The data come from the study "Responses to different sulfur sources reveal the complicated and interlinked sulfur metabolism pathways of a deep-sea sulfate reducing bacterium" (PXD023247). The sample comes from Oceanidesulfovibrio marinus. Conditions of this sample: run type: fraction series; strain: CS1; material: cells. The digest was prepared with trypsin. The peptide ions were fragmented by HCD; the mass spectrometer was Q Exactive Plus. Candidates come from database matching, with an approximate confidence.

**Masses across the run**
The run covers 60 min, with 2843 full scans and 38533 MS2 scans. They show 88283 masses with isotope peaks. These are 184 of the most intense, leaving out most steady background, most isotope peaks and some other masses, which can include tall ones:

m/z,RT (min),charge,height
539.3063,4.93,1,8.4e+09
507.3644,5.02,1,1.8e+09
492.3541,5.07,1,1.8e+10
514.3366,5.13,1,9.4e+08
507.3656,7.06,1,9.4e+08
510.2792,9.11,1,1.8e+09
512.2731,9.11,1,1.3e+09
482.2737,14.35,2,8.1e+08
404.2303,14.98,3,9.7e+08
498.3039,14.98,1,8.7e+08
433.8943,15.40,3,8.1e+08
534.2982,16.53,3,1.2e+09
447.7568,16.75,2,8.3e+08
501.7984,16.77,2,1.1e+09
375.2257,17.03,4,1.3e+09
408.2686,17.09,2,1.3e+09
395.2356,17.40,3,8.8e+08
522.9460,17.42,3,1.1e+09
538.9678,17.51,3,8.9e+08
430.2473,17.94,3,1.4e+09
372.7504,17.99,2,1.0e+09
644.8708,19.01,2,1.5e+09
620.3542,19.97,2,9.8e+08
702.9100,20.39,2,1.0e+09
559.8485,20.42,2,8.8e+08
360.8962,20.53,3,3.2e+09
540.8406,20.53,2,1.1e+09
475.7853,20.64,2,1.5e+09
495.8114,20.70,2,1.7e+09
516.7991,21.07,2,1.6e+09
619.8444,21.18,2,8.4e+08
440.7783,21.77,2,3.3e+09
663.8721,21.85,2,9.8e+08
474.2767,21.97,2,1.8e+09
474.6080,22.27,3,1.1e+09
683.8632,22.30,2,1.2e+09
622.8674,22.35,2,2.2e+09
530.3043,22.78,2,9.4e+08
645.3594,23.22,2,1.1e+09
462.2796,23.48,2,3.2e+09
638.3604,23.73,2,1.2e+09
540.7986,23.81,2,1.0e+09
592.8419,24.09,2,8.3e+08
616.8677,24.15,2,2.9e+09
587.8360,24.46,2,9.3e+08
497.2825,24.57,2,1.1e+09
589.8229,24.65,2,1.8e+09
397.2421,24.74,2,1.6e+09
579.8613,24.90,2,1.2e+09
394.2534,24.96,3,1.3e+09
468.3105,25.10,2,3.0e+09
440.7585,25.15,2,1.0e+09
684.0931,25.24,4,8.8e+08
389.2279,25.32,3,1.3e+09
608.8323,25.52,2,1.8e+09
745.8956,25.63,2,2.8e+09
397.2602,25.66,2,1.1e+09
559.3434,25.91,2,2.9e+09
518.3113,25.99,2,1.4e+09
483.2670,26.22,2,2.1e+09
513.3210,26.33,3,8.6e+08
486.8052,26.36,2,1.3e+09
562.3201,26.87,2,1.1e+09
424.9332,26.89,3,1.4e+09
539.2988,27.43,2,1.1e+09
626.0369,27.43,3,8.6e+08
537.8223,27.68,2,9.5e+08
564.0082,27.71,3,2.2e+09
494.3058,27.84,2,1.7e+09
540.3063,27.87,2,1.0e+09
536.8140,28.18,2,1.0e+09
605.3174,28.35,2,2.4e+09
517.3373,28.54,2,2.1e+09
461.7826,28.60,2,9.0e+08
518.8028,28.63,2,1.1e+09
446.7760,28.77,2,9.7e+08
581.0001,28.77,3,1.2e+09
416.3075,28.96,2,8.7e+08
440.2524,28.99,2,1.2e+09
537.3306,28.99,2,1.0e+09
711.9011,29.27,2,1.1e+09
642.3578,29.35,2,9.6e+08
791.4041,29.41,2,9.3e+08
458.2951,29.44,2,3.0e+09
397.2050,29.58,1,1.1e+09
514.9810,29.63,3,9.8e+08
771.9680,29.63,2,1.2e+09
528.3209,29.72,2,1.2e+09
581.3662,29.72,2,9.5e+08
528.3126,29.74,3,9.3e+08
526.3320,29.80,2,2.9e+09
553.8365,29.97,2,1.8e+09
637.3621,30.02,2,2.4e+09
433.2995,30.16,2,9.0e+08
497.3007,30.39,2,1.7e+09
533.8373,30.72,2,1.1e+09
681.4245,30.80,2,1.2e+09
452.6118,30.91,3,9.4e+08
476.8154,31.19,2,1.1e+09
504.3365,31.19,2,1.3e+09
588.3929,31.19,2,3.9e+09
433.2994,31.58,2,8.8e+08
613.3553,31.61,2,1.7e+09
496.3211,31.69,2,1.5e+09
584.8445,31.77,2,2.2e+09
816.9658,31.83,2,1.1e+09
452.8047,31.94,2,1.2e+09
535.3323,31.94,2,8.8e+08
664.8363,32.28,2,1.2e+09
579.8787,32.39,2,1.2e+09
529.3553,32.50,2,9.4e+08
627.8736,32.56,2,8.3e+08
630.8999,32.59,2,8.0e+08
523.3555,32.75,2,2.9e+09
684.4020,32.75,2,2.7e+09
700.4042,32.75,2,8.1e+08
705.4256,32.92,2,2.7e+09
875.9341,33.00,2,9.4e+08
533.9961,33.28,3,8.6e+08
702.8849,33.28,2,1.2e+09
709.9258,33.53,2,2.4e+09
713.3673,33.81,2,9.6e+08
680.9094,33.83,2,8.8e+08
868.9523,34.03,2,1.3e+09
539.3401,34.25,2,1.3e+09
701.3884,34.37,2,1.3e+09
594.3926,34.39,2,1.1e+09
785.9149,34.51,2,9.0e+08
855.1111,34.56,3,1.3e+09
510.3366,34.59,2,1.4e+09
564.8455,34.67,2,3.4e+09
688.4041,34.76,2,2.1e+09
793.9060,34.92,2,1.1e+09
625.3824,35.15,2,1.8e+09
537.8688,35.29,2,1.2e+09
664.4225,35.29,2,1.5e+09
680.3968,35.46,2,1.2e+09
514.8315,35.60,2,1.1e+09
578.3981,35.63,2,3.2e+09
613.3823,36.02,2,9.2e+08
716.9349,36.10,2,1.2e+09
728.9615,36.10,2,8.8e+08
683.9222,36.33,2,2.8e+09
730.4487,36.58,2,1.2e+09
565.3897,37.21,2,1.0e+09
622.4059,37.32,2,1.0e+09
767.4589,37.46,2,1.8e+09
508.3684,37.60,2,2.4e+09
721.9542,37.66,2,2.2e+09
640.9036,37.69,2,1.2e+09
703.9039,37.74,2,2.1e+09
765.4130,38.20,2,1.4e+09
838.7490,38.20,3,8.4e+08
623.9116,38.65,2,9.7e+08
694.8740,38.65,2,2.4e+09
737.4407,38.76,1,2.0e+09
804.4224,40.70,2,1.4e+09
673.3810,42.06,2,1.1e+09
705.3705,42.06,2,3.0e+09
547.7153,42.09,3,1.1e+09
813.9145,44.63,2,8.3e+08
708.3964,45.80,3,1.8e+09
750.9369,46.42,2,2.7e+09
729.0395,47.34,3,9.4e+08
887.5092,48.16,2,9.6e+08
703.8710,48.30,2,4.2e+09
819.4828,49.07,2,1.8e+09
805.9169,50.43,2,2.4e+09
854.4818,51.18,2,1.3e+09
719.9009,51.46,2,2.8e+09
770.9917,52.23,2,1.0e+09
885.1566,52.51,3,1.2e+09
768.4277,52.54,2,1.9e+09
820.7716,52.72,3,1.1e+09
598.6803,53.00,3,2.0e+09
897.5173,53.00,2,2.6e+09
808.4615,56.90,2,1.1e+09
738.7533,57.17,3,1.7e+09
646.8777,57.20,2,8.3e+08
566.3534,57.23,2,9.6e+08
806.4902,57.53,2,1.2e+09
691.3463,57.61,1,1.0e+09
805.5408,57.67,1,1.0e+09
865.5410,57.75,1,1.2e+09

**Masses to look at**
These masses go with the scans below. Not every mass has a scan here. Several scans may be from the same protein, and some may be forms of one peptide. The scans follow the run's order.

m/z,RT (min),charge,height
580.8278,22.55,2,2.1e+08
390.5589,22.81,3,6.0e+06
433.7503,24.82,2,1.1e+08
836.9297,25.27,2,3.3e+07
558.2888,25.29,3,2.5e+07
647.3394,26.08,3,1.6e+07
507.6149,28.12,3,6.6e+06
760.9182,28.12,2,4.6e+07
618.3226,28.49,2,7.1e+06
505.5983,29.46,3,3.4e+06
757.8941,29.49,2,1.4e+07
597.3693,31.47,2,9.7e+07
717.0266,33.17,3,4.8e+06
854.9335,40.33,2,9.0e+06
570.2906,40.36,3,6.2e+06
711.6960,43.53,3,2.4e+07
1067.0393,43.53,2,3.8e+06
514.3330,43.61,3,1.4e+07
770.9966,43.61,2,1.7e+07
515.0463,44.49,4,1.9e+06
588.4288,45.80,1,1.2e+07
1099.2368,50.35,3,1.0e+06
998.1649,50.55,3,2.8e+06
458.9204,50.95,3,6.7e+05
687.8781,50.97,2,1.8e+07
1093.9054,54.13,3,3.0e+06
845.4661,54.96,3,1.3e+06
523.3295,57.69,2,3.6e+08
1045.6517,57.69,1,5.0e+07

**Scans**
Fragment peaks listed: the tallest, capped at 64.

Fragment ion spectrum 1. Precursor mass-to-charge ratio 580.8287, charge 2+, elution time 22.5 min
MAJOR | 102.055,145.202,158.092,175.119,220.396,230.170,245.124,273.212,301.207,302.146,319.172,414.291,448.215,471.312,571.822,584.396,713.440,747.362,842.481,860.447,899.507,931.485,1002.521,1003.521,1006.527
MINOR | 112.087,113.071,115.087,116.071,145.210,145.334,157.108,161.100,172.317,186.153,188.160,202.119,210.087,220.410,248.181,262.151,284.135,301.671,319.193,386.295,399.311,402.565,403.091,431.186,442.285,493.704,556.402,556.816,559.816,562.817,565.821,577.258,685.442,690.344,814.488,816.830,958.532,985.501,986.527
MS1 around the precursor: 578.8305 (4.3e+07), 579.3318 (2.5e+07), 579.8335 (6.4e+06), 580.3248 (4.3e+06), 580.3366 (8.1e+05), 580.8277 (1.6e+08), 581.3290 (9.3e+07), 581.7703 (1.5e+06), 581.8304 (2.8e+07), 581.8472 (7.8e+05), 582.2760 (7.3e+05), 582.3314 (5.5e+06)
Fragment annotation: 175.119: y1+ +R | 262.151: y2+ +S | 319.172: y3+ +G | 448.215: y4+ +E | 577.258: y5+ +E | 690.344: y6+ +L | 747.362: y7+ +G | 860.447: y8+ +L | 301.207: b1+ +[TMT6plex]-A | 414.291: b2+ +L | 471.312: b3+ +G | 584.396: b4+ +L | 713.440: b5+ +E | 842.481: b6+ +E | 899.507: b7+ +G | 986.527: b8+ +S | 157.108: y1-H2O+ | 158.092: y1-NH3+ | 245.124: y2-NH3+ | 302.146: y3-NH3+ | 431.186: y4-NH3+ | 273.212: a1+ | 386.295: a2+ | 556.402: a4+ | 685.442: a5+ | 814.488: a6+ | 571.822: prec-H2O++ | 102.055: E immonium | 112.087: R-NH3 immonium | 230.170: tag ion
ID: [TMT6plex]-ALGLEEGSR
Confidence in the match: 99%
From: 4-hydroxythreonine-4-phosphate dehydrogenase PdxA (pdxA, A0ABX6NCI3)

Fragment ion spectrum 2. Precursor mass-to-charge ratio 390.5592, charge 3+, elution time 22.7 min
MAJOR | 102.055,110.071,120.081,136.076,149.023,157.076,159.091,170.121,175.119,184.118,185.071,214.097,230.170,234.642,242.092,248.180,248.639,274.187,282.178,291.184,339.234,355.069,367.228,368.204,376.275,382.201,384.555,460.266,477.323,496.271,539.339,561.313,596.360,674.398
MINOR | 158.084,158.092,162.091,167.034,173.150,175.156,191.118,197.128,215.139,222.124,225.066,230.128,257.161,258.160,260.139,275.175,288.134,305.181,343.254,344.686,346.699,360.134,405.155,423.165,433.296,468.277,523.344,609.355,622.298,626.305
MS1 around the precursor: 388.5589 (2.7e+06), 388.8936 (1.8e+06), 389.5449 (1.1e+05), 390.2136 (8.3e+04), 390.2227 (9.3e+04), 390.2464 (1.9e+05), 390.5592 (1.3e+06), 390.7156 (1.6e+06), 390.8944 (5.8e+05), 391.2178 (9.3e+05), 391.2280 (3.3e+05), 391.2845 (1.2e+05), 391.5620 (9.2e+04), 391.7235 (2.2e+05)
Fragment annotation: 175.119: y1+ +R | 274.187: y2+ +V | 460.266: y3+ +W | 561.313: y4+ +T | 674.398: y5+ +L | 367.228: b1+ +[TMT6plex]-H | 184.118: b1++ | 496.271: b2+ +E | 248.639: b2++ | 609.355: b3+ +L | 305.181: b3++ | 158.092: y1-NH3+ | 257.161: y2-NH3+ | 222.124: y3-NH3++ | 346.699: b4-H2O++ | 339.234: a1+ | 468.277: a2+ | 384.555: prec-H2O+++ | 197.128: internal LT-H2O | 215.139: internal LT | 260.139: internal TW-CO | 288.134: internal TW | 102.055: E immonium | 110.071: H immonium | 159.091: W immonium | 230.170: tag ion
ID: [TMT6plex]-HELTWVR
Confidence in the match: 99%
From: Ribosomal RNA methyltransferase FtsJ domain-containing protein (E8L03_15545, A0ABX6NL26)

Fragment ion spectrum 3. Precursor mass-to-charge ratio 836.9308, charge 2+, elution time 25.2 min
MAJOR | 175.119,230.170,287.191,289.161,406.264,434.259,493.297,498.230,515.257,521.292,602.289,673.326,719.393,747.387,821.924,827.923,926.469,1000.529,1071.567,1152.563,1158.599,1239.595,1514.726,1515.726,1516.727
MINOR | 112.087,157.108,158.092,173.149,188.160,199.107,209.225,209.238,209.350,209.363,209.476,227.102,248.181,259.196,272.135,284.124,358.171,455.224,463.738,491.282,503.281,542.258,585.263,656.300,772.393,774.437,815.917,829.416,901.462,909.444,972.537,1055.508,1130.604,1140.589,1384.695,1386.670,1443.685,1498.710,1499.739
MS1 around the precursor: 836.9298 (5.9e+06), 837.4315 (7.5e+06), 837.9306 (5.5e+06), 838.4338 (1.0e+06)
Fragment annotation: 175.119: y1+ +R | 289.161: y3+ +GG | 515.257: y5+ +PE | 602.289: y6+ +S | 673.326: y7+ +A | 772.393: y8+ +V | 829.416: y9+ +G | 926.469: y10+ +P | 463.738: y10++ | 1055.508: y11+ +E | 1152.563: y12+ +P | 1239.595: y13+ +S | 1386.670: y14+ +F | 287.191: b1+ +[TMT6plex]-G | 434.259: b2+ +F | 521.292: b3+ +S | 747.387: b5+ +PE | 901.462: b7+ +PG | 1000.529: b8+ +V | 1071.567: b9+ +A | 1158.599: b10+ +S | 1384.695: b12+ +PE | 157.108: y1-H2O+ | 158.092: y1-NH3+ | 272.135: y3-NH3+ | 498.230: y5-NH3+ | 585.263: y6-NH3+ | 656.300: y7-NH3+ | 909.444: y10-NH3+ | 455.224: y10-NH3++ | 503.281: b3-H2O+ | 1140.589: b10-H2O+ | 259.196: a1+ | 406.264: a2+ | 493.297: a3+ | 719.393: a5+ | 972.537: a8+ | 1130.604: a10+ | 827.923: prec-H2O++ | 199.107: internal PE-CO | 227.102: internal PE | 284.124: internal EPG | 112.087: R-NH3 immonium | 230.170: tag ion
ID: [TMT6plex]-GFSPEPGVASPEGGR
Confidence in the match: 99%
From: 4-hydroxythreonine-4-phosphate dehydrogenase PdxA (pdxA, A0ABX6NCI3)

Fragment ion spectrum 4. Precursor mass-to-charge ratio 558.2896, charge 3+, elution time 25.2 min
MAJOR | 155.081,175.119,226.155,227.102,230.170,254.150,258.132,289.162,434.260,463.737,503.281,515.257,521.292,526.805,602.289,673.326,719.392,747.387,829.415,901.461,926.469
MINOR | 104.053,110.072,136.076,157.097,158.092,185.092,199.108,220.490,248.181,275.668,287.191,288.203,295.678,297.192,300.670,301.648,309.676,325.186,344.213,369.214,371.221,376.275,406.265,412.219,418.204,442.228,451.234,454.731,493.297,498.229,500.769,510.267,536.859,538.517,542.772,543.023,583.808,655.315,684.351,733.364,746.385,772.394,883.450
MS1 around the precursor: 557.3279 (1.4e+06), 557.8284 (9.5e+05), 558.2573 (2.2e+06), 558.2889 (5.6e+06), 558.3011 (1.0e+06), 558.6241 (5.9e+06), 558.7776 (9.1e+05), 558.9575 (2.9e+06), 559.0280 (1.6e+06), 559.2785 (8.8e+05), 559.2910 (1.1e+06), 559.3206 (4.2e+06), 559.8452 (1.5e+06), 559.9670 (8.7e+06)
Same neutral mass as scan 3, at another charge and at about the same time. Recurring here: that scan's y3+, y5+, y6+, y7+, y8+, y9+, y10+ and y10++.
Fragment annotation: 175.119: y1+ +R | 289.162: y3+ +GG | 418.204: y4+ +E | 515.257: y5+ +P | 258.132: y5++ | 602.289: y6+ +S | 301.648: y6++ | 673.326: y7+ +A | 772.394: y8+ +V | 829.415: y9+ +G | 926.469: y10+ +P | 463.737: y10++ | 287.191: b1+ +[TMT6plex]-G | 434.260: b2+ +F | 521.292: b3+ +S | 747.387: b5+ +PE | 901.461: b7+ +PG | 158.092: y1-NH3+ | 498.229: y5-NH3+ | 655.315: y7-H2O+ | 454.731: y10-H2O++ | 503.281: b3-H2O+ | 883.450: b7-H2O+ | 406.265: a2+ | 493.297: a3+ | 719.392: a5+ | 155.081: internal PG | 157.097: internal GV | 185.092: internal SP | 199.108: internal PE-CO | 227.102: internal PE | 254.150: internal PGV | 325.186: internal PGVA | 412.219: internal PGVAS | 230.170: tag ion
ID: [TMT6plex]-GFSPEPGVASPEGGR
Confidence in the match: 99%
From: 4-hydroxythreonine-4-phosphate dehydrogenase PdxA (pdxA, A0ABX6NCI3)

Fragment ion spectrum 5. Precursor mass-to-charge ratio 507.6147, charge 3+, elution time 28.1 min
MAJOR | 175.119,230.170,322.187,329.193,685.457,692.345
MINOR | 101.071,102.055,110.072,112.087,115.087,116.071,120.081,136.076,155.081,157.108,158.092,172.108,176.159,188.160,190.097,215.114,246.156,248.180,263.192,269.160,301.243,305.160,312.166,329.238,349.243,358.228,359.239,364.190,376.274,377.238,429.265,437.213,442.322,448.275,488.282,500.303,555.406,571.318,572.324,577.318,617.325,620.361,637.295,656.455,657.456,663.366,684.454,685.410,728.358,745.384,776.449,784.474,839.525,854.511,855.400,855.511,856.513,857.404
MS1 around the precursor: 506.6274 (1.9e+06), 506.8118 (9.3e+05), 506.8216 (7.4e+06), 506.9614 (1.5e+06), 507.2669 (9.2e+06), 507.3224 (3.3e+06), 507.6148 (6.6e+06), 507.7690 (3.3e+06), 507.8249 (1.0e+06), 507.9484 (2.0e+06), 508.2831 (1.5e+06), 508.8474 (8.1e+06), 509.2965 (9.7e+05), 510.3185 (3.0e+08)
Fragment annotation: 175.119: y1+ +R | 246.156: y2+ +A | 359.239: y3+ +I | 488.282: y4+ +E | 617.325: y5+ +E | 745.384: y6+ +Q | 358.228: b1+ +[TMT6plex]-Q | 429.265: b2+ +A | 500.303: b3+ +A | 663.366: b4+ +Y | 776.449: b5+ +L | 157.108: y1-H2O+ | 158.092: y1-NH3+ | 728.358: y6-NH3+ | 364.190: y6-H2O++ | 101.071: Q immonium | 102.055: E immonium | 112.087: R-NH3 immonium | 136.076: Y immonium | 230.170: tag ion
ID: [TMT6plex]-QAAYLQEEIAR
Confidence in the match: 99%
From: GAF domain-containing protein (DQK91_13385, A0A6P1ZES4)

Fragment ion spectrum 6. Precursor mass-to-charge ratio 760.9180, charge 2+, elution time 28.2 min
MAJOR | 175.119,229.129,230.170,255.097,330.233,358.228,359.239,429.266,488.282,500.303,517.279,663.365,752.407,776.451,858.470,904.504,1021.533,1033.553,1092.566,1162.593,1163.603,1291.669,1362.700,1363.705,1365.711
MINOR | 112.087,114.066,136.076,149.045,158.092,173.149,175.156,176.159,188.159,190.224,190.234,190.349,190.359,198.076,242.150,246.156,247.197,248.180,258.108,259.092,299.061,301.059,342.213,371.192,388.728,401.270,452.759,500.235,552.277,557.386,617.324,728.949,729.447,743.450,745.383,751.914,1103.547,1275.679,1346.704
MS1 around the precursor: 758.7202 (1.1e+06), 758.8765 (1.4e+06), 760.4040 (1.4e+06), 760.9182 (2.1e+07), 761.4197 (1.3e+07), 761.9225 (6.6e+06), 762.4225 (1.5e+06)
The same neutral mass as scan 5, in a different charge state and at about the same time. Shared peaks include that scan's b4+, b5+, y1+, y2+, y3+, y4+, y5+ and y6+.
Fragment annotation: 175.119: y1+ +R | 246.156: y2+ +A | 359.239: y3+ +I | 488.282: y4+ +E | 617.324: y5+ +E | 745.383: y6+ +Q | 858.470: y7+ +L | 1021.533: y8+ +Y | 1092.566: y9+ +A | 1163.603: y10+ +A | 358.228: b1+ +[TMT6plex]-Q | 429.266: b2+ +A | 500.303: b3+ +A | 663.365: b4+ +Y | 776.451: b5+ +L | 904.504: b6+ +Q | 1033.553: b7+ +E | 1162.593: b8+ +E | 1275.679: b9+ +I | 1346.704: b10+ +A | 158.092: y1-NH3+ | 229.129: y2-NH3+ | 342.213: y3-NH3+ | 330.233: a1+ | 401.270: a2+ | 751.914: prec-H2O++ | 752.407: prec-NH3++ | 242.150: internal LQ | 258.108: internal QE | 259.092: internal EE | 371.192: internal LQE | 500.235: internal LQEE | 112.087: R-NH3 immonium | 136.076: Y immonium | 230.170: tag ion
ID: [TMT6plex]-QAAYLQEEIAR
Confidence in the match: 99%
From: GAF domain-containing protein (DQK91_13385, A0A6P1ZES4)

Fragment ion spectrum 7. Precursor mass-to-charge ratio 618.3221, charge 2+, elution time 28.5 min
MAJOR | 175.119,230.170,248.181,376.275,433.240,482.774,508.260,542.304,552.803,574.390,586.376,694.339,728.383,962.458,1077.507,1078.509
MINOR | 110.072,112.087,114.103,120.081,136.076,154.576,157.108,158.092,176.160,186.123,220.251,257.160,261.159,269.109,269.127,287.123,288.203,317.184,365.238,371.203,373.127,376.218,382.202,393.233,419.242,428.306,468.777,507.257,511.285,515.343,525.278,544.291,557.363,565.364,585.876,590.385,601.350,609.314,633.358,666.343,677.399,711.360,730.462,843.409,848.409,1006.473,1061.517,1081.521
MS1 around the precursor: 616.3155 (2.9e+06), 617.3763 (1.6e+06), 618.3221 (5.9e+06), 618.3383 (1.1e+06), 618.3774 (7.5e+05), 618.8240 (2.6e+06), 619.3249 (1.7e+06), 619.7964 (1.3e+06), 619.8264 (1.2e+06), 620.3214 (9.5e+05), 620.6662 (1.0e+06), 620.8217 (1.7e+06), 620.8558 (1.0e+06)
Fragment annotation: 175.119: y1+ +R | 542.304: y5+ | 728.383: y6+ +W | 843.409: y7+ +D | 393.233: b1+ +[TMT6plex]-Y | 508.260: b2+ +D | 694.339: b3+ +W | 848.409: b5+ +PG | 962.458: b6+ +N | 1061.517: b7+ +V | 157.108: y1-H2O+ | 158.092: y1-NH3+ | 257.160: y2-NH3+ | 371.203: y3-NH3+ | 525.278: y5-NH3+ | 711.360: y6-NH3+ | 365.238: a1+ | 666.343: a3+ | 609.314: prec-H2O++ | 112.087: R-NH3 immonium | 136.076: Y immonium | 230.170: tag ion
ID: [TMT6plex]-YDWPGNVR
Confidence in the match: 99%
From: GAF domain-containing protein (DQK91_13385, A0A6P1ZES4)

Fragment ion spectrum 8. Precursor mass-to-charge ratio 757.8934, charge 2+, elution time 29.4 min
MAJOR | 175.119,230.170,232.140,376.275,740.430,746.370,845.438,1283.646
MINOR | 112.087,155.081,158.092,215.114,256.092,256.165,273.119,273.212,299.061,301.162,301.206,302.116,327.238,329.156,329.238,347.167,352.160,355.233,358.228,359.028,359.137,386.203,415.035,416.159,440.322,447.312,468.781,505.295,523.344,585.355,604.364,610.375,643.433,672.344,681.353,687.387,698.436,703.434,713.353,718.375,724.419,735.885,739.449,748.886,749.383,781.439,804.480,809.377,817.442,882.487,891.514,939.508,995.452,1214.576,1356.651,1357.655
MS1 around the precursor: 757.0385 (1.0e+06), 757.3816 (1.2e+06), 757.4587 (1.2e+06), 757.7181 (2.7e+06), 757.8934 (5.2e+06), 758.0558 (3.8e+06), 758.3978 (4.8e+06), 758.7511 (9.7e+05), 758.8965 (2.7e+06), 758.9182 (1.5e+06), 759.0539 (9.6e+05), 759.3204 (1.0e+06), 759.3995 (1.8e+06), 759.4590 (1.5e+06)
Fragment annotation: 175.119: y1+ +R | 232.140: y2+ +G | 347.167: y3+ +N[Deamidated] | 1214.576: y11+ | 301.206: b1+ +[TMT6plex]-A | 358.228: b2+ +G | 505.295: b3+ +F | 604.364: b4+ +V | 703.434: b5+ +V | 804.480: b6+ +T | 891.514: b7+ +S | 1283.646: b10+ +YNN[Deamidated] | 158.092: y1-NH3+ | 215.114: y2-NH3+ | 329.156: y3-H2O+ | 273.212: a1+ | 748.886: prec-H2O++ | 749.383: prec-NH3++ | 112.087: R-NH3 immonium | 230.170: tag ion
ID: [TMT6plex]-AGFVVTSYNN[Deamidated]GR
Confidence in the match: 99%
From: Chemotaxis protein CheV (E8L03_12295, A0ABX6NHC1)

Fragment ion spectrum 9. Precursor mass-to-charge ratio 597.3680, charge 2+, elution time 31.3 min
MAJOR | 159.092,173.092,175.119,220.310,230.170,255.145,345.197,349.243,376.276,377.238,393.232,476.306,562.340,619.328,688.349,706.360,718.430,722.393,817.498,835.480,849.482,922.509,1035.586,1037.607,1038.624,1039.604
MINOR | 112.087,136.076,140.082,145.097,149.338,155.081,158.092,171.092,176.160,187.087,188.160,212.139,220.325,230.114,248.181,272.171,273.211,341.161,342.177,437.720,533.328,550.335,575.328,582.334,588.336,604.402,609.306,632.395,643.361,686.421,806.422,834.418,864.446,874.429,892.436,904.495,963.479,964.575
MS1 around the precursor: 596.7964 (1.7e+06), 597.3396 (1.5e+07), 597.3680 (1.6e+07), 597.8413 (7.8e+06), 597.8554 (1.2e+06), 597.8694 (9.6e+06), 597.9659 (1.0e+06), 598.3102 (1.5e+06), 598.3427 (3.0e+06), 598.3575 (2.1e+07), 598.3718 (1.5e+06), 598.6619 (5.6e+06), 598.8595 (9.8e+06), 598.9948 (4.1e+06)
Fragment annotation: 376.276: y1+ +K[TMT6plex] | 562.340: y3+ +GE | 718.430: y5+ +GV | 817.498: y6+ +V | 377.238: b1+ +[TMT6plex]-F | 476.306: b2+ +V | 533.328: b3+ +G | 632.395: b4+ +V | 349.243: a1+ | 604.402: a4+ | 230.170: tag ion
ID: [TMT6plex]-FVGVGEK[TMT6plex]
Confidence in the match: 99%
From: Signal recognition particle protein (ffh, A0A6P1ZKA0)
Probably mixed in: [TMT6plex]-DYTLLSPR/2 at m/z 597.34, with 175.119: y1+ | 272.171: y2+ | 609.306: b3+ | 686.421: y6+ | 722.393: b4+ | 835.480: b5+ | 849.482: y7+ | 922.509: b6+

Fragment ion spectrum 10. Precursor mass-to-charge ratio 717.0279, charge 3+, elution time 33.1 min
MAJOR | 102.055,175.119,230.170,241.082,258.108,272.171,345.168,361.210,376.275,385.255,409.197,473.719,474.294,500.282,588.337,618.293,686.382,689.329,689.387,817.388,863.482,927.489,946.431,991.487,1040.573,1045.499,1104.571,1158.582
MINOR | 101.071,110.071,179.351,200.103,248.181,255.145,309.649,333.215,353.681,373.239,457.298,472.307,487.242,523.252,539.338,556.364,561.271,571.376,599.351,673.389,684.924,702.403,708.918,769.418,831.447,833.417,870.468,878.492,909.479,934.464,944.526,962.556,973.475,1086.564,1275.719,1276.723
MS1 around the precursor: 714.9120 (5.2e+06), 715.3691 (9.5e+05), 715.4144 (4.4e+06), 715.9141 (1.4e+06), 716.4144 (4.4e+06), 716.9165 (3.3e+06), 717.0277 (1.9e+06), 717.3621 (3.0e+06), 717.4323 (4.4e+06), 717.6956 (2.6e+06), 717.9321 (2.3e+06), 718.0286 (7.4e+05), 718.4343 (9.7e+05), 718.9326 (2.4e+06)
Fragment annotation: 175.119: y1+ +R | 272.171: y2+ +P | 385.255: y3+ +I | 500.282: y4+ +D | 599.351: y5+ +V | 686.382: y6+ +S | 833.417: y7+ +M[Oxidation] | 934.464: y8+ +T | 991.487: y9+ +G | 1104.571: y10+ +I | 561.271: b3+ +[TMT6plex]-DSE | 618.293: b4+ +G | 689.329: b5+ +A | 817.388: b6+ +Q | 946.431: b7+ +E | 1045.499: b8+ +V | 1158.582: b9+ +I | 255.145: y2-NH3+ | 769.418: y7-CH4SO+ | 870.468: y8-CH4SO+ | 927.489: y9-CH4SO+ | 973.475: y9-H2O+ | 487.242: y9-H2O++ | 1040.573: y10-CH4SO+ | 1086.564: y10-H2O+ | 200.103: internal AQ | 258.108: internal QE | 101.071: Q immonium | 102.055: E immonium | 230.170: tag ion
ID: [TMT6plex]-DSEGAQEVIGTM[Oxidation]SVDIPR
Confidence in the match: 99%
From: GAF domain-containing protein (DQK91_13385, A0A6P1ZES4)

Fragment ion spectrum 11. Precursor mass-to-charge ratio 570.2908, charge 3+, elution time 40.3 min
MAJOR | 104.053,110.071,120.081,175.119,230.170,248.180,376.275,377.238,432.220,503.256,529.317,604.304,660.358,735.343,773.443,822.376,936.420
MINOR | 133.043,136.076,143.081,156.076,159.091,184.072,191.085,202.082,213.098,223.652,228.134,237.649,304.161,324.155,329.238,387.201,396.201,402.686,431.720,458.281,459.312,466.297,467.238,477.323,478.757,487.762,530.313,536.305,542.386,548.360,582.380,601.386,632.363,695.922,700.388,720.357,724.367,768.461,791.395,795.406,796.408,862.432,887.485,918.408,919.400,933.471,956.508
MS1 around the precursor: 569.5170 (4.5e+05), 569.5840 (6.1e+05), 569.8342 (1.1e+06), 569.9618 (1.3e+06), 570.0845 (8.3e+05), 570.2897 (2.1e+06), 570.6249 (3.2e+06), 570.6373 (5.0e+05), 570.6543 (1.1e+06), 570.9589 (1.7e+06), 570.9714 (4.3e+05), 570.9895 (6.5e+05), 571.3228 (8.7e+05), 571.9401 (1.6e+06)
Fragment annotation: 175.119: y1+ +R | 304.161: y2+ +E | 432.220: y3+ +Q | 503.256: y4+ +A | 604.304: y5+ +T | 735.343: y6+ +M | 822.376: y7+ +S | 936.420: y8+ +N | 329.238: b1+ +[TMT6plex]-V | 458.281: b2+ +E | 529.317: b3+ +A | 660.358: b4+ +M | 773.443: b5+ +I | 887.485: b6+ +N | 402.686: y7-H2O++ | 918.408: y8-H2O+ | 919.400: y8-NH3+ | 956.508: b7-H2O+ | 632.363: a4+ | 184.072: internal NS-H2O | 202.082: internal NS | 228.134: internal IN | 104.053: M immonium | 230.170: tag ion
ID: [TMT6plex]-VEAMINSMTAQER
Confidence in the match: 99%
From: Signal recognition particle protein (ffh, A0A6P1ZKA0)

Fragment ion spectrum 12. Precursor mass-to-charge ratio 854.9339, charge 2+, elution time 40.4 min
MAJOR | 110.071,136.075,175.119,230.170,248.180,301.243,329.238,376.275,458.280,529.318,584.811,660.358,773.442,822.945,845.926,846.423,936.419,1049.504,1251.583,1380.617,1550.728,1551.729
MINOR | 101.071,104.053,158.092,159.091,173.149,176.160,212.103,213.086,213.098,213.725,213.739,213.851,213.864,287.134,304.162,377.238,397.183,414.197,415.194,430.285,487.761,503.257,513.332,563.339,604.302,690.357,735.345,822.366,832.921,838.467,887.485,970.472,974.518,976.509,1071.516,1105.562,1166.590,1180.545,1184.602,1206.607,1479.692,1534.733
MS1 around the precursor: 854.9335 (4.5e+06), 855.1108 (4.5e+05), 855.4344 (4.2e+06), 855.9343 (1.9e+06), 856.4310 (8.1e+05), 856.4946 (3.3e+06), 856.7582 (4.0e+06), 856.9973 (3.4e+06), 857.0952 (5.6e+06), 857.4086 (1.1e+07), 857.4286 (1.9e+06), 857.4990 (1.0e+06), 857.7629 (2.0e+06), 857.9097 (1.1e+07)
Same neutral mass as scan 11, at another charge and at about the same time. Recurring here: scan 11's b5+, b6+, y1+, y2+, y4+, y5+, y6+ and y8+.
Fragment annotation: 175.119: y1+ +R | 304.162: y2+ +E | 503.257: y4+ +AQ | 604.302: y5+ +T | 735.345: y6+ +M | 936.419: y8+ +NS | 1049.504: y9+ +I | 1180.545: y10+ +M | 1251.583: y11+ +A | 1380.617: y12+ +E | 329.238: b1+ +[TMT6plex]-V | 458.280: b2+ +E | 529.318: b3+ +A | 660.358: b4+ +M | 773.442: b5+ +I | 887.485: b6+ +N | 974.518: b7+ +S | 1105.562: b8+ +M | 1206.607: b9+ +T | 1534.733: b12+ +AQE | 158.092: y1-NH3+ | 287.134: y2-NH3+ | 415.194: y3-NH3+ | 301.243: a1+ | 430.285: a2+ | 845.926: prec-H2O++ | 846.423: prec-NH3++ | 101.071: Q immonium | 104.053: M immonium | 230.170: tag ion
ID: [TMT6plex]-VEAMINSMTAQER
Confidence in the match: 99%
From: Signal recognition particle protein (ffh, A0A6P1ZKA0)

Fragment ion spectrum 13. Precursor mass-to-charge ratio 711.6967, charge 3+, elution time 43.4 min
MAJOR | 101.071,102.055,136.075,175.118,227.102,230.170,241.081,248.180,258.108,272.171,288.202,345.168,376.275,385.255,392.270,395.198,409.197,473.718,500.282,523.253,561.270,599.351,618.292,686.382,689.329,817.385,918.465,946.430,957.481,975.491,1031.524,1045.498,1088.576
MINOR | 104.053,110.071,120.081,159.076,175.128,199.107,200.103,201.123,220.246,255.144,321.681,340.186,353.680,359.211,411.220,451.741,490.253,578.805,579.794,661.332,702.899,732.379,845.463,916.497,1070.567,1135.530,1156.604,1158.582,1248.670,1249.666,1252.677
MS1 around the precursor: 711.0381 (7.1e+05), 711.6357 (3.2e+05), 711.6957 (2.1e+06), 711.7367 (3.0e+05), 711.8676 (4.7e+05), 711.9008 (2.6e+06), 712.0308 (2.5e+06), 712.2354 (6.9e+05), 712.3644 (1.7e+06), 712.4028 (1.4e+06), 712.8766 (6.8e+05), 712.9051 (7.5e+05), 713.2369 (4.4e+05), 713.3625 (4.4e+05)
Compared with scan 10, the neutral mass is about 15.99 Da lighter. The peaks in common include scan 10's b8+, b9+, y1+, y2+, y3+, y4+, y5+ and y6+. Shifted by that mass: that scan's y8+ to 918.465, y9+ to 975.491, y10+ to 1088.576.
Fragment annotation: 175.118: y1+ +R | 272.171: y2+ +P | 385.255: y3+ +I | 500.282: y4+ +D | 599.351: y5+ +V | 686.382: y6+ +S | 918.465: y8+ +TM | 975.491: y9+ +G | 1088.576: y10+ +I | 561.270: b3+ +[TMT6plex]-DSE | 618.292: b4+ +G | 689.329: b5+ +A | 817.385: b6+ +Q | 946.430: b7+ +E | 1045.498: b8+ +V | 1158.582: b9+ +I | 255.144: y2-NH3+ | 957.481: y9-H2O+ | 1070.567: y10-H2O+ | 661.332: a5+ | 159.076: internal GT | 200.103: internal AQ | 258.108: internal QE | 101.071: Q immonium | 102.055: E immonium | 104.053: M immonium | 230.170: tag ion
ID: [TMT6plex]-DSEGAQEVIGTMSVDIPR
Confidence in the match: 99%
From: GAF domain-containing protein (DQK91_13385, A0A6P1ZES4)

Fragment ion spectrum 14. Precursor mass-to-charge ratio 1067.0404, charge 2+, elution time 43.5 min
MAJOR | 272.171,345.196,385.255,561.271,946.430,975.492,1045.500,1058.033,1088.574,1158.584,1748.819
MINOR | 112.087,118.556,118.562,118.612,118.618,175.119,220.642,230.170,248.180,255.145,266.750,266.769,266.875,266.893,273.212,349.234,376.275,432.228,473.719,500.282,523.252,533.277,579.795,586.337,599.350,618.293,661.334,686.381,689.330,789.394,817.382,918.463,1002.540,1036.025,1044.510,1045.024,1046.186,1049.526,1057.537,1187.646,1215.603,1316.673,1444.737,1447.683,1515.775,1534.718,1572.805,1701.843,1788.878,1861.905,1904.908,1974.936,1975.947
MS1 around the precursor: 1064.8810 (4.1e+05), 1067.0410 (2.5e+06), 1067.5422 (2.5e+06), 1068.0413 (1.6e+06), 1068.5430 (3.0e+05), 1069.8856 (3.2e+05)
The same neutral mass as scan 13, at another charge and at about the same time. The peaks in common include that scan's y2+, y3+, y4+, y5+, y6+, y8+, y9+ and y10+.
Fragment annotation: 175.119: y1+ +R | 272.171: y2+ +P | 385.255: y3+ +I | 500.282: y4+ +D | 599.350: y5+ +V | 686.381: y6+ +S | 918.463: y8+ +TM | 975.492: y9+ +G | 1088.574: y10+ +I | 1187.646: y11+ +V | 1444.737: y13+ +QE | 1515.775: y14+ +A | 1572.805: y15+ +G | 1701.843: y16+ +E | 1788.878: y17+ +S | 345.196: b1+ +[TMT6plex]-D | 432.228: b2+ +S | 561.271: b3+ +E | 618.293: b4+ +G | 689.330: b5+ +A | 817.382: b6+ +Q | 946.430: b7+ +E | 1045.500: b8+ +V | 1158.584: b9+ +I | 1215.603: b10+ +G | 1447.683: b12+ +TM | 1534.718: b13+ +S | 1748.819: b15+ +VD | 1861.905: b16+ +I | 255.145: y2-NH3+ | 533.277: a3+ | 661.334: a5+ | 789.394: a6+ | 1058.033: prec-H2O++ | 112.087: R-NH3 immonium | 230.170: tag ion
ID: [TMT6plex]-DSEGAQEVIGTMSVDIPR
Confidence in the match: 99%
From: GAF domain-containing protein (DQK91_13385, A0A6P1ZES4)

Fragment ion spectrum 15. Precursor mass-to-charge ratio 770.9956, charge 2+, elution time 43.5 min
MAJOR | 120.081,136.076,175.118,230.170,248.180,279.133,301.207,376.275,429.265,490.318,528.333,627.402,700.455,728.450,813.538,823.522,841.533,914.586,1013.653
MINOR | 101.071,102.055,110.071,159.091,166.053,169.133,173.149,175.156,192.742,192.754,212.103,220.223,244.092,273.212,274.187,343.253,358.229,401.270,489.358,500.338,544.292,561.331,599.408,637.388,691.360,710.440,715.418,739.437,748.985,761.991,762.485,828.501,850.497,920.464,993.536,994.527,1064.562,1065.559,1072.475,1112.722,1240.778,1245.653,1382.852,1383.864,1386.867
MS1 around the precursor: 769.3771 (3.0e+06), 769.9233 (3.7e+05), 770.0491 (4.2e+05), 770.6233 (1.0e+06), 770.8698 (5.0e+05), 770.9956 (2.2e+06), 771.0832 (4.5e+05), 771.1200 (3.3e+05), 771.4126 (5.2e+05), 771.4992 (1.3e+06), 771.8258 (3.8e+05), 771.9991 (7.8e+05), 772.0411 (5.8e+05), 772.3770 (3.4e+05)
Fragment annotation: 376.275: y1+ +K[TMT6plex] | 490.318: y2+ +N | 700.455: y4+ +PL | 813.538: y5+ +L | 914.586: y6+ +T | 1013.653: y7+ +V | 1112.722: y8+ +V | 1240.778: y10+ +GA | 301.207: b1+ +[TMT6plex]-A | 358.229: b2+ +G | 429.265: b3+ +A | 528.333: b4+ +V | 627.402: b5+ +V | 728.450: b6+ +T | 841.533: b7+ +L | 710.440: b6-H2O+ | 823.522: b7-H2O+ | 273.212: a1+ | 401.270: a3+ | 500.338: a4+ | 599.408: a5+ | 761.991: prec-H2O++ | 762.485: prec-NH3++ | 230.170: tag ion
ID: [TMT6plex]-AGAVVTLPLNK[TMT6plex]
Confidence in the match: 99%
From: 4-hydroxythreonine-4-phosphate dehydrogenase PdxA (pdxA, A0ABX6NCI3)

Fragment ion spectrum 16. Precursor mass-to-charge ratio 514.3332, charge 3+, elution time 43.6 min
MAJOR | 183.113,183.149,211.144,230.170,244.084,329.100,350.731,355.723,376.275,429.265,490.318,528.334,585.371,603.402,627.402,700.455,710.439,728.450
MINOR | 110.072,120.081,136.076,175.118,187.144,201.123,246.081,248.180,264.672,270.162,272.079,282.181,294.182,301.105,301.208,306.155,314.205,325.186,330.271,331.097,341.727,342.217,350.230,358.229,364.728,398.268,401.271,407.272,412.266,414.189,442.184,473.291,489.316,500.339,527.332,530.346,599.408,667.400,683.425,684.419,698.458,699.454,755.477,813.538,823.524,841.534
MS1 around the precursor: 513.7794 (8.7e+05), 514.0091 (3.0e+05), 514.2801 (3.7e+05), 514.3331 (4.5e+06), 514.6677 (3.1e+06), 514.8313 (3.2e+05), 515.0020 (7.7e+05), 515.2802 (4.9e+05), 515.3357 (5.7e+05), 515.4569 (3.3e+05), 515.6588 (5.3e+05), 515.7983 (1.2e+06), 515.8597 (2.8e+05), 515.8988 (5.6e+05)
The same neutral mass as scan 15, at another charge and at about the same time. Recurring here: scan 15's b4+, b5+, b6+, b7+, y1+, y2+, y4+ and y5+.
Fragment annotation: 376.275: y1+ +K[TMT6plex] | 490.318: y2+ +N | 603.402: y3+ +L | 700.455: y4+ +P | 350.731: y4++ | 813.538: y5+ +L | 407.272: y5++ | 301.208: b1+ +[TMT6plex]-A | 358.229: b2+ +G | 429.265: b3+ +A | 528.334: b4+ +V | 627.402: b5+ +V | 728.450: b6+ +T | 841.534: b7+ +L | 473.291: y2-NH3+ | 683.425: y4-NH3+ | 342.217: y4-NH3++ | 710.439: b6-H2O+ | 823.524: b7-H2O+ | 401.271: a3+ | 500.339: a4+ | 599.408: a5+ | 183.113: internal VT-H2O | 183.149: internal LP-CO | 201.123: internal VT | 211.144: internal LP | 314.205: internal VTL | 325.186: internal PLN | 230.170: tag ion
ID: [TMT6plex]-AGAVVTLPLNK[TMT6plex]
Confidence in the match: 99%
From: 4-hydroxythreonine-4-phosphate dehydrogenase PdxA (pdxA, A0ABX6NCI3)

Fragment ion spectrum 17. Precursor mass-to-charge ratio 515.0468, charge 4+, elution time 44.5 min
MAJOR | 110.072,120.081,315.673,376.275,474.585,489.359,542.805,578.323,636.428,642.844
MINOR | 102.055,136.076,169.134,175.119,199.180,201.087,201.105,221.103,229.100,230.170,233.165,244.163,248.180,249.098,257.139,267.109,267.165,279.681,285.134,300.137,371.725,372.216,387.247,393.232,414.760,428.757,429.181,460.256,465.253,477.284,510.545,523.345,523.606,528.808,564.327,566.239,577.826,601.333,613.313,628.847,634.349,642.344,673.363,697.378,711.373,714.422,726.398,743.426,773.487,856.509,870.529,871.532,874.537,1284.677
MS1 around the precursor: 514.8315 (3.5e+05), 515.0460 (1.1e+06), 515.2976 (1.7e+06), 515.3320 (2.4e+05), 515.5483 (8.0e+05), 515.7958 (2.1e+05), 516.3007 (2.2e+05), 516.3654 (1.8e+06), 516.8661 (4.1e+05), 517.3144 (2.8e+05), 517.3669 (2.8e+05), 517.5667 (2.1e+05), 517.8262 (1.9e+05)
Fragment annotation: 376.275: y1+ +K[TMT6plex] | 489.359: y2+ +L | 636.428: y3+ +F | 773.487: y4+ +H | 387.247: y4++ | 601.333: y8++ | 714.422: y10++ +IL | 315.673: b3++ +[TMT6plex]-RED | 743.426: b4+ +I | 372.216: b4++ | 856.509: b5+ +L | 428.757: b5++ | 477.284: b6++ +P | 542.805: b7++ +M | 578.323: b8++ +A | 1284.677: b9+ +E | 642.844: b9++ | 711.373: b10++ +H | 474.585: b10+++ | 523.606: b11+++ +F | 613.313: b3-NH3+ | 726.398: b4-NH3+ | 510.545: prec-H2O++++ | 201.087: internal AE | 201.105: internal PM-CO | 229.100: internal PM | 249.098: internal EH-H2O | 257.139: internal HF-CO | 267.109: internal EH | 285.134: internal HF | 300.137: internal PMA | 429.181: internal PMAE | 566.239: internal PMAEH | 102.055: E immonium | 110.072: H immonium | 120.081: F immonium | 230.170: tag ion
ID: [TMT6plex]-REDILPMAEHFLK[TMT6plex]
Confidence in the match: 99%
From: GAF domain-containing protein (DQK91_13385, A0A6P1ZES4)

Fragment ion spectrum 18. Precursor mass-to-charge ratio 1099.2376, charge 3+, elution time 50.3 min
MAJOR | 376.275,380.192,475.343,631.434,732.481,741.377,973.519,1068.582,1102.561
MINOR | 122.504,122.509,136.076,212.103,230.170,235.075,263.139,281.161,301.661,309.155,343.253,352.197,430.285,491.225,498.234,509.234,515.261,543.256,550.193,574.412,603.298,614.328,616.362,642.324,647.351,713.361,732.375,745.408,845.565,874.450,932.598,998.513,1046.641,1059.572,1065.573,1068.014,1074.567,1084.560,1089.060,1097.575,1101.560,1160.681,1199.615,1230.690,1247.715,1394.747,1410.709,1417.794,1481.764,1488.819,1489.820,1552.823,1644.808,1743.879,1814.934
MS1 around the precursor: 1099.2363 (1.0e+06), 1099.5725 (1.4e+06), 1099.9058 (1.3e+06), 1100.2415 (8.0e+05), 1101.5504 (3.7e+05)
Fragment annotation: 376.275: y1+ +K[TMT6plex] | 475.343: y2+ +V | 574.412: y3+ +V | 631.434: y4+ +G | 732.481: y5+ +T | 845.565: y6+ +I | 932.598: y7+ +S | 1046.641: y8+ +N | 1160.681: y9+ +N | 1247.715: y10+ +S | 1394.747: y11+ +M[Oxidation] | 1552.823: y13+ +AS | 1097.575: y19++ | 343.253: b1+ +[TMT6plex]-I | 430.285: b2+ +S | 616.362: b3+ +W | 745.408: b4+ +E | 874.450: b5+ +E | 973.519: b6+ +V | 1102.561: b7+ +E | 1199.615: b8+ +P | 1410.709: b10+ +PN | 1644.808: b12+ +AY | 1743.879: b13+ +V | 1230.690: y10-NH3+ | 1488.819: y13-CH4SO+ | 1065.573: y19-CH4SO++ | 1089.060: y19-NH3++ | 1084.560: b7-H2O+ | 1074.567: a7+ | 212.103: internal PN | 235.075: internal SM[Oxidation] | 263.139: internal YV | 309.155: internal PPN | 380.192: internal PPNA | 543.256: internal PPNAY | 642.324: internal PPNAYV | 136.076: Y immonium | 230.170: tag ion | 1489.820: y13-CH4SO+ 13C
ID: [TMT6plex]-ISWEEVEPPNAYVASM[Oxidation]SNNSITGVVK[TMT6plex]
Confidence in the match: 99%
From: Chemotaxis protein CheV (E8L03_12295, A0ABX6NHC1)

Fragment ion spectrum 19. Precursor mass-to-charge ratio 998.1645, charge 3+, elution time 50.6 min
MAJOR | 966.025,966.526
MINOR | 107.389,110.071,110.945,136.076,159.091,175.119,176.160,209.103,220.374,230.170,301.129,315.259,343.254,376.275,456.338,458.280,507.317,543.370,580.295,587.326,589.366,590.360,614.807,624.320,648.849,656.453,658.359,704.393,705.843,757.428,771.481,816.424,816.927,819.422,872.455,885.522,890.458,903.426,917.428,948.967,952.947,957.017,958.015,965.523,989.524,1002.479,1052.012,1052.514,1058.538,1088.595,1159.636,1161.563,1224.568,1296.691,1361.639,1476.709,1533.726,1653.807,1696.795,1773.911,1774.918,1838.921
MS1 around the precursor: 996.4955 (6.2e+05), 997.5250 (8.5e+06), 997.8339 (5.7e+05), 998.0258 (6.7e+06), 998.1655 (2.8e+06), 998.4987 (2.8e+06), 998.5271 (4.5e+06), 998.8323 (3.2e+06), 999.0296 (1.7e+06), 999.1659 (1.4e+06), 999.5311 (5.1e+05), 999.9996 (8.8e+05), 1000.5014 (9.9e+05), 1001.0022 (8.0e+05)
Fragment annotation: 175.119: y1+ +R | 589.366: y5+ | 704.393: y6+ +D | 819.422: y7+ +D | 890.458: y8+ +A | 989.524: y9+ +V | 1088.595: y10+ +V | 1159.636: y11+ +A | 1296.691: y12+ +H | 648.849: y12++ | 816.424: y15++ +ATY | 343.254: b1+ +[TMT6plex]-L | 458.280: b2+ +D | 587.326: b3+ +E | 658.359: b4+ +A | 757.428: b5+ +V | 872.455: b6+ +D | 1058.538: b7+ +W | 1361.639: b10+ +TSD | 1533.726: b12+ +AT | 1696.795: b13+ +Y | 917.428: b14++ +H | 952.947: b15++ +A | 1002.479: b16++ +V | 1052.012: b17++ +V | 315.259: a1+ | 209.103: internal HA | 301.129: internal YH | 110.071: H immonium | 136.076: Y immonium | 159.091: W immonium | 230.170: tag ion | 816.927: y15++ 13C | 1052.514: b17++ 13C
ID: [TMT6plex]-LDEAVDWTSDATYHAVVADDSTLIR
Confidence in the match: 99%
From: Chemotaxis protein CheV (E8L03_12295, A0ABX6NHC1)

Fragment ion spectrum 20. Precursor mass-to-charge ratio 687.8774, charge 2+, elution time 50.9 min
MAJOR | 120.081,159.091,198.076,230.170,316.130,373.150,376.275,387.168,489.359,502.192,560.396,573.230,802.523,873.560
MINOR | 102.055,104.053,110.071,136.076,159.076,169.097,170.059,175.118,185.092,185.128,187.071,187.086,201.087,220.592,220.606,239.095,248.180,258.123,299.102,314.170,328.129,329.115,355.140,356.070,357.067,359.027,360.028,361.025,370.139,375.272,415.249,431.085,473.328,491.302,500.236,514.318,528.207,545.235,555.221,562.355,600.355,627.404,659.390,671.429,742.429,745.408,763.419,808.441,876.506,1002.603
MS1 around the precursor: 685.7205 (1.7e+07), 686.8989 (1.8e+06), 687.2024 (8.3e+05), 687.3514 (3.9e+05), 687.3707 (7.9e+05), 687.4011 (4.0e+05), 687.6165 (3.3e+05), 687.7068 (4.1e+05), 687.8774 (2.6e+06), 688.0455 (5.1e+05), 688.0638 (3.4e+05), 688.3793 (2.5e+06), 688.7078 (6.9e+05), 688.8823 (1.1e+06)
Fragment annotation: 376.275: y1+ +K[TMT6plex] | 489.359: y2+ +L | 560.396: y3+ +A | 802.523: y5+ +LE | 873.560: y6+ +A | 1002.603: y7+ +E | 187.071: b2+ +DA | 373.150: b3+ +W | 502.192: b4+ +E | 573.230: b5+ +A | 671.429: y4-H2O+ | 355.140: b3-H2O+ | 555.221: b5-H2O+ | 159.076: a2+ | 545.235: a5+ | 185.128: internal AL | 201.087: internal EA | 258.123: internal AW | 314.170: internal EAL | 316.130: internal WE | 387.168: internal AWE | 102.055: E immonium | 159.091: W immonium | 230.170: tag ion
ID: DAWEALEALK[TMT6plex]
Confidence in the match: 99%
From: Chemotaxis protein CheV (E8L03_12295, A0ABX6NHC1)

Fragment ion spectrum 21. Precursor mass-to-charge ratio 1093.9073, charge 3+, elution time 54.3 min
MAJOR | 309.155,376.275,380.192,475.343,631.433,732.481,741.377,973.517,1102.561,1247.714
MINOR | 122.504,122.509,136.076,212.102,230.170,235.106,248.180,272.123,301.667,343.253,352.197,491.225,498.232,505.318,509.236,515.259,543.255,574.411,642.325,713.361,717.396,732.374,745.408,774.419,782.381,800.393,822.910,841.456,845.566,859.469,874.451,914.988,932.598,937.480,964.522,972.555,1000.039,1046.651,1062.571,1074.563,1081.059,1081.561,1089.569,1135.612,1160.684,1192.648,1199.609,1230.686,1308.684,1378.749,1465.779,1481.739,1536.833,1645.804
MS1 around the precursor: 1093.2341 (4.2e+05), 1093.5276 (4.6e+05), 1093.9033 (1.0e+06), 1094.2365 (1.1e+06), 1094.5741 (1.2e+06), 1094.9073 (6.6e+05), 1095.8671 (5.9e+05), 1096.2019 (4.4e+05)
Against scan 18, this peptide measures about 15.99 Da lighter. Recurring here: that scan's y2+, y3+, y4+, y5+, y6+, y7+, y9+ and y10+. Shifted by that mass, divided by the ion's charge: scan 18's y11+ to 1378.749, y13+ to 1536.833, y19++ to 1089.569.
Fragment annotation: 376.275: y1+ +K[TMT6plex] | 475.343: y2+ +V | 574.411: y3+ +V | 631.433: y4+ +G | 732.481: y5+ +T | 845.566: y6+ +I | 932.598: y7+ +S | 1160.684: y9+ +NN | 1247.714: y10+ +S | 1378.749: y11+ +M | 1465.779: y12+ +S | 1536.833: y13+ +A | 1089.569: y19++ | 343.253: b1+ +[TMT6plex]-I | 745.408: b4+ +SWE | 874.451: b5+ +E | 973.517: b6+ +V | 1102.561: b7+ +E | 1199.609: b8+ +P | 1481.739: b11+ +PNA | 1230.686: y10-NH3+ | 1081.059: y19-NH3++ | 1074.563: a7+ | 212.102: internal PN | 235.106: internal AY | 309.155: internal PPN | 380.192: internal PPNA | 543.255: internal PPNAY | 642.325: internal PPNAYV | 136.076: Y immonium | 230.170: tag ion | 1081.561: y19-NH3++ 13C
ID: [TMT6plex]-ISWEEVEPPNAYVASMSNNSITGVVK[TMT6plex]
Confidence in the match: 99%
From: Chemotaxis protein CheV (E8L03_12295, A0ABX6NHC1)

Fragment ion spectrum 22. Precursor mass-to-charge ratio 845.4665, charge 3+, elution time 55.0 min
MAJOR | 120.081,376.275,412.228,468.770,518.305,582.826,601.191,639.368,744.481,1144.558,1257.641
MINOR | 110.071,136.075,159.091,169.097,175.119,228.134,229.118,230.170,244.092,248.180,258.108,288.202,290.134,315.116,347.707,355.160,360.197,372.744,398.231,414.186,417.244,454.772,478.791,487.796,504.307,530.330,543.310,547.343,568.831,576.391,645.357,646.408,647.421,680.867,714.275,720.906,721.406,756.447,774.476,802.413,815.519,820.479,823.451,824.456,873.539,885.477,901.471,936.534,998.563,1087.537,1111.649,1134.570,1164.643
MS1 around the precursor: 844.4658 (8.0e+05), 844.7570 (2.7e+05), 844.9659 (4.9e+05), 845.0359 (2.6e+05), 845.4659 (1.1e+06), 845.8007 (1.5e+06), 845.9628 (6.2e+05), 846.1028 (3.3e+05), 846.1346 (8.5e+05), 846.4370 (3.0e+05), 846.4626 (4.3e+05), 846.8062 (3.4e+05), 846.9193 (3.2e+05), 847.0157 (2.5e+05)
Fragment annotation: 175.119: y1+ +R | 288.202: y2+ +L | 417.244: y3+ +E | 530.330: y4+ +L | 645.357: y5+ +D | 901.471: y7+ +QQ | 1087.537: y9+ +GE | 1144.558: y10+ +G | 1257.641: y11+ +L | 347.707: b4++ | 823.451: b5+ +E | 412.228: b5++ | 936.534: b6+ +L | 468.770: b6++ | 518.305: b7++ +V | 1164.643: b8+ +E | 582.826: b8++ | 639.368: b9++ +L | 228.134: internal LGG | 229.118: internal VE | 244.092: internal QD | 258.108: internal EQ | 110.071: H immonium | 230.170: tag ion
ID: [TMT6plex]-IVHDELVELLGGEQQDLELR
Confidence in the match: 90%
From: Signal recognition particle protein (ffh, A0A6P1ZKA0)

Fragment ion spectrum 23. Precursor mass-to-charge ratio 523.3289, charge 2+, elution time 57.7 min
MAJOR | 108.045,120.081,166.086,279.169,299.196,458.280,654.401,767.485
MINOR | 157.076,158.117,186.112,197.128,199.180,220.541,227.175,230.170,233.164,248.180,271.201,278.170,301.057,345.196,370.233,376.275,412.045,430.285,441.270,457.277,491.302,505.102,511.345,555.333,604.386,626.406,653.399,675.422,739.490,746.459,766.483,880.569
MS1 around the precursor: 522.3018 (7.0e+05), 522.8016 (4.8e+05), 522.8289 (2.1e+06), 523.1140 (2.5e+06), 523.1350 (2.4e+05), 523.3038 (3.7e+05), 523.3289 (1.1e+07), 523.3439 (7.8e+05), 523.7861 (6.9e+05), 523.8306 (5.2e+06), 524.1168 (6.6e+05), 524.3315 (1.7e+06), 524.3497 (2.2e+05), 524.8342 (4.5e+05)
Fragment annotation: 166.086: y1+ +F | 279.169: y2+ +L | 345.196: b1+ +[TMT6plex]-D | 458.280: b2+ +L | 555.333: b3+ +P | 654.401: b4+ +V | 767.485: b5+ +I | 880.569: b6+ +L | 430.285: a2+ | 626.406: a4+ | 739.490: a5+ | 197.128: internal PV | 199.180: internal IL-CO | 227.175: internal IL | 120.081: F immonium | 230.170: tag ion
ID: [TMT6plex]-DLPVILF
Confidence in the match: 99%
From: Chemotaxis protein CheV (E8L03_12295, A0ABX6NHC1)

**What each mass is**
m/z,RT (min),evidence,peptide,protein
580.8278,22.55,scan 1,[TMT6plex]-ALGLEEGSR,pdxA
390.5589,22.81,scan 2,[TMT6plex]-HELTWVR,Ribosomal RNA methyltransferase FtsJ domain-containing protein (A0ABX6NL26)
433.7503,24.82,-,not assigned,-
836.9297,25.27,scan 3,[TMT6plex]-GFSPEPGVASPEGGR,pdxA
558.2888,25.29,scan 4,[TMT6plex]-GFSPEPGVASPEGGR,pdxA
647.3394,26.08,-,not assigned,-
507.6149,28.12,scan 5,[TMT6plex]-QAAYLQEEIAR,GAF domain-containing protein (A0A6P1ZES4)
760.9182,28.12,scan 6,[TMT6plex]-QAAYLQEEIAR,GAF domain-containing protein (A0A6P1ZES4)
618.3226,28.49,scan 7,[TMT6plex]-YDWPGNVR,GAF domain-containing protein (A0A6P1ZES4)
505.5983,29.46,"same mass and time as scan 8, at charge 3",[TMT6plex]-AGFVVTSYNN[Deamidated]GR,Chemotaxis protein CheV (A0ABX6NHC1)
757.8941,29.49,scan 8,[TMT6plex]-AGFVVTSYNN[Deamidated]GR,Chemotaxis protein CheV (A0ABX6NHC1)
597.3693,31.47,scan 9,[TMT6plex]-FVGVGEK[TMT6plex],ffh
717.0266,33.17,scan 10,[TMT6plex]-DSEGAQEVIGTM[Oxidation]SVDIPR,GAF domain-containing protein (A0A6P1ZES4)
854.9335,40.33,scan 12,[TMT6plex]-VEAMINSMTAQER,ffh
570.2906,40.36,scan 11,[TMT6plex]-VEAMINSMTAQER,ffh
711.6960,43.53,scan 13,[TMT6plex]-DSEGAQEVIGTMSVDIPR,GAF domain-containing protein (A0A6P1ZES4)
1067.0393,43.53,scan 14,[TMT6plex]-DSEGAQEVIGTMSVDIPR,GAF domain-containing protein (A0A6P1ZES4)
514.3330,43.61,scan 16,[TMT6plex]-AGAVVTLPLNK[TMT6plex],pdxA
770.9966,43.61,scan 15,[TMT6plex]-AGAVVTLPLNK[TMT6plex],pdxA
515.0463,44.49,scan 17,[TMT6plex]-REDILPMAEHFLK[TMT6plex],GAF domain-containing protein (A0A6P1ZES4)
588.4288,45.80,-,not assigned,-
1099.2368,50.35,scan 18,[TMT6plex]-ISWEEVEPPNAYVASM[Oxidation]SNNSITGVVK[TMT6plex],Chemotaxis protein CheV (A0ABX6NHC1)
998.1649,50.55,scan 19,[TMT6plex]-LDEAVDWTSDATYHAVVADDSTLIR,Chemotaxis protein CheV (A0ABX6NHC1)
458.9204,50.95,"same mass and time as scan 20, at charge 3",DAWEALEALK[TMT6plex],Chemotaxis protein CheV (A0ABX6NHC1)
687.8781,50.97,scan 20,DAWEALEALK[TMT6plex],Chemotaxis protein CheV (A0ABX6NHC1)
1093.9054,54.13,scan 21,[TMT6plex]-ISWEEVEPPNAYVASMSNNSITGVVK[TMT6plex],Chemotaxis protein CheV (A0ABX6NHC1)
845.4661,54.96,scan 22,[TMT6plex]-IVHDELVELLGGEQQDLELR,ffh
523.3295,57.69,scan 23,[TMT6plex]-DLPVILF,Chemotaxis protein CheV (A0ABX6NHC1)
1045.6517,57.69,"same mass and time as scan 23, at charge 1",[TMT6plex]-DLPVILF,Chemotaxis protein CheV (A0ABX6NHC1)

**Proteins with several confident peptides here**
- Scans 1, 3, 4, 15 and 16: 3 peptides of 4-hydroxythreonine-4-phosphate dehydrogenase PdxA (pdxA, A0ABX6NCI3). These scans cover residues 86-100, 118-128 and 201-209 of its 343 residues.
- Scans 5, 6, 7, 10, 13, 14 and 17: 4 peptides of GAF domain-containing protein (DQK91_13385, A0A6P1ZES4). These scans cover residues 135-152, 175-185, 383-395 and 419-426 of its 526 residues.
- Scans 8, 18, 19, 20, 21 and 23: 5 peptides of Chemotaxis protein CheV (E8L03_12295, A0ABX6NHC1). These scans cover residues 120-145, 171-195, 205-226 and 269-275 of its 321 residues.
- Scans 9, 11, 12 and 22: 3 peptides of Signal recognition particle protein (ffh, A0A6P1ZKA0). These scans cover residues 77-96, 272-278 and 376-388 of its 506 residues.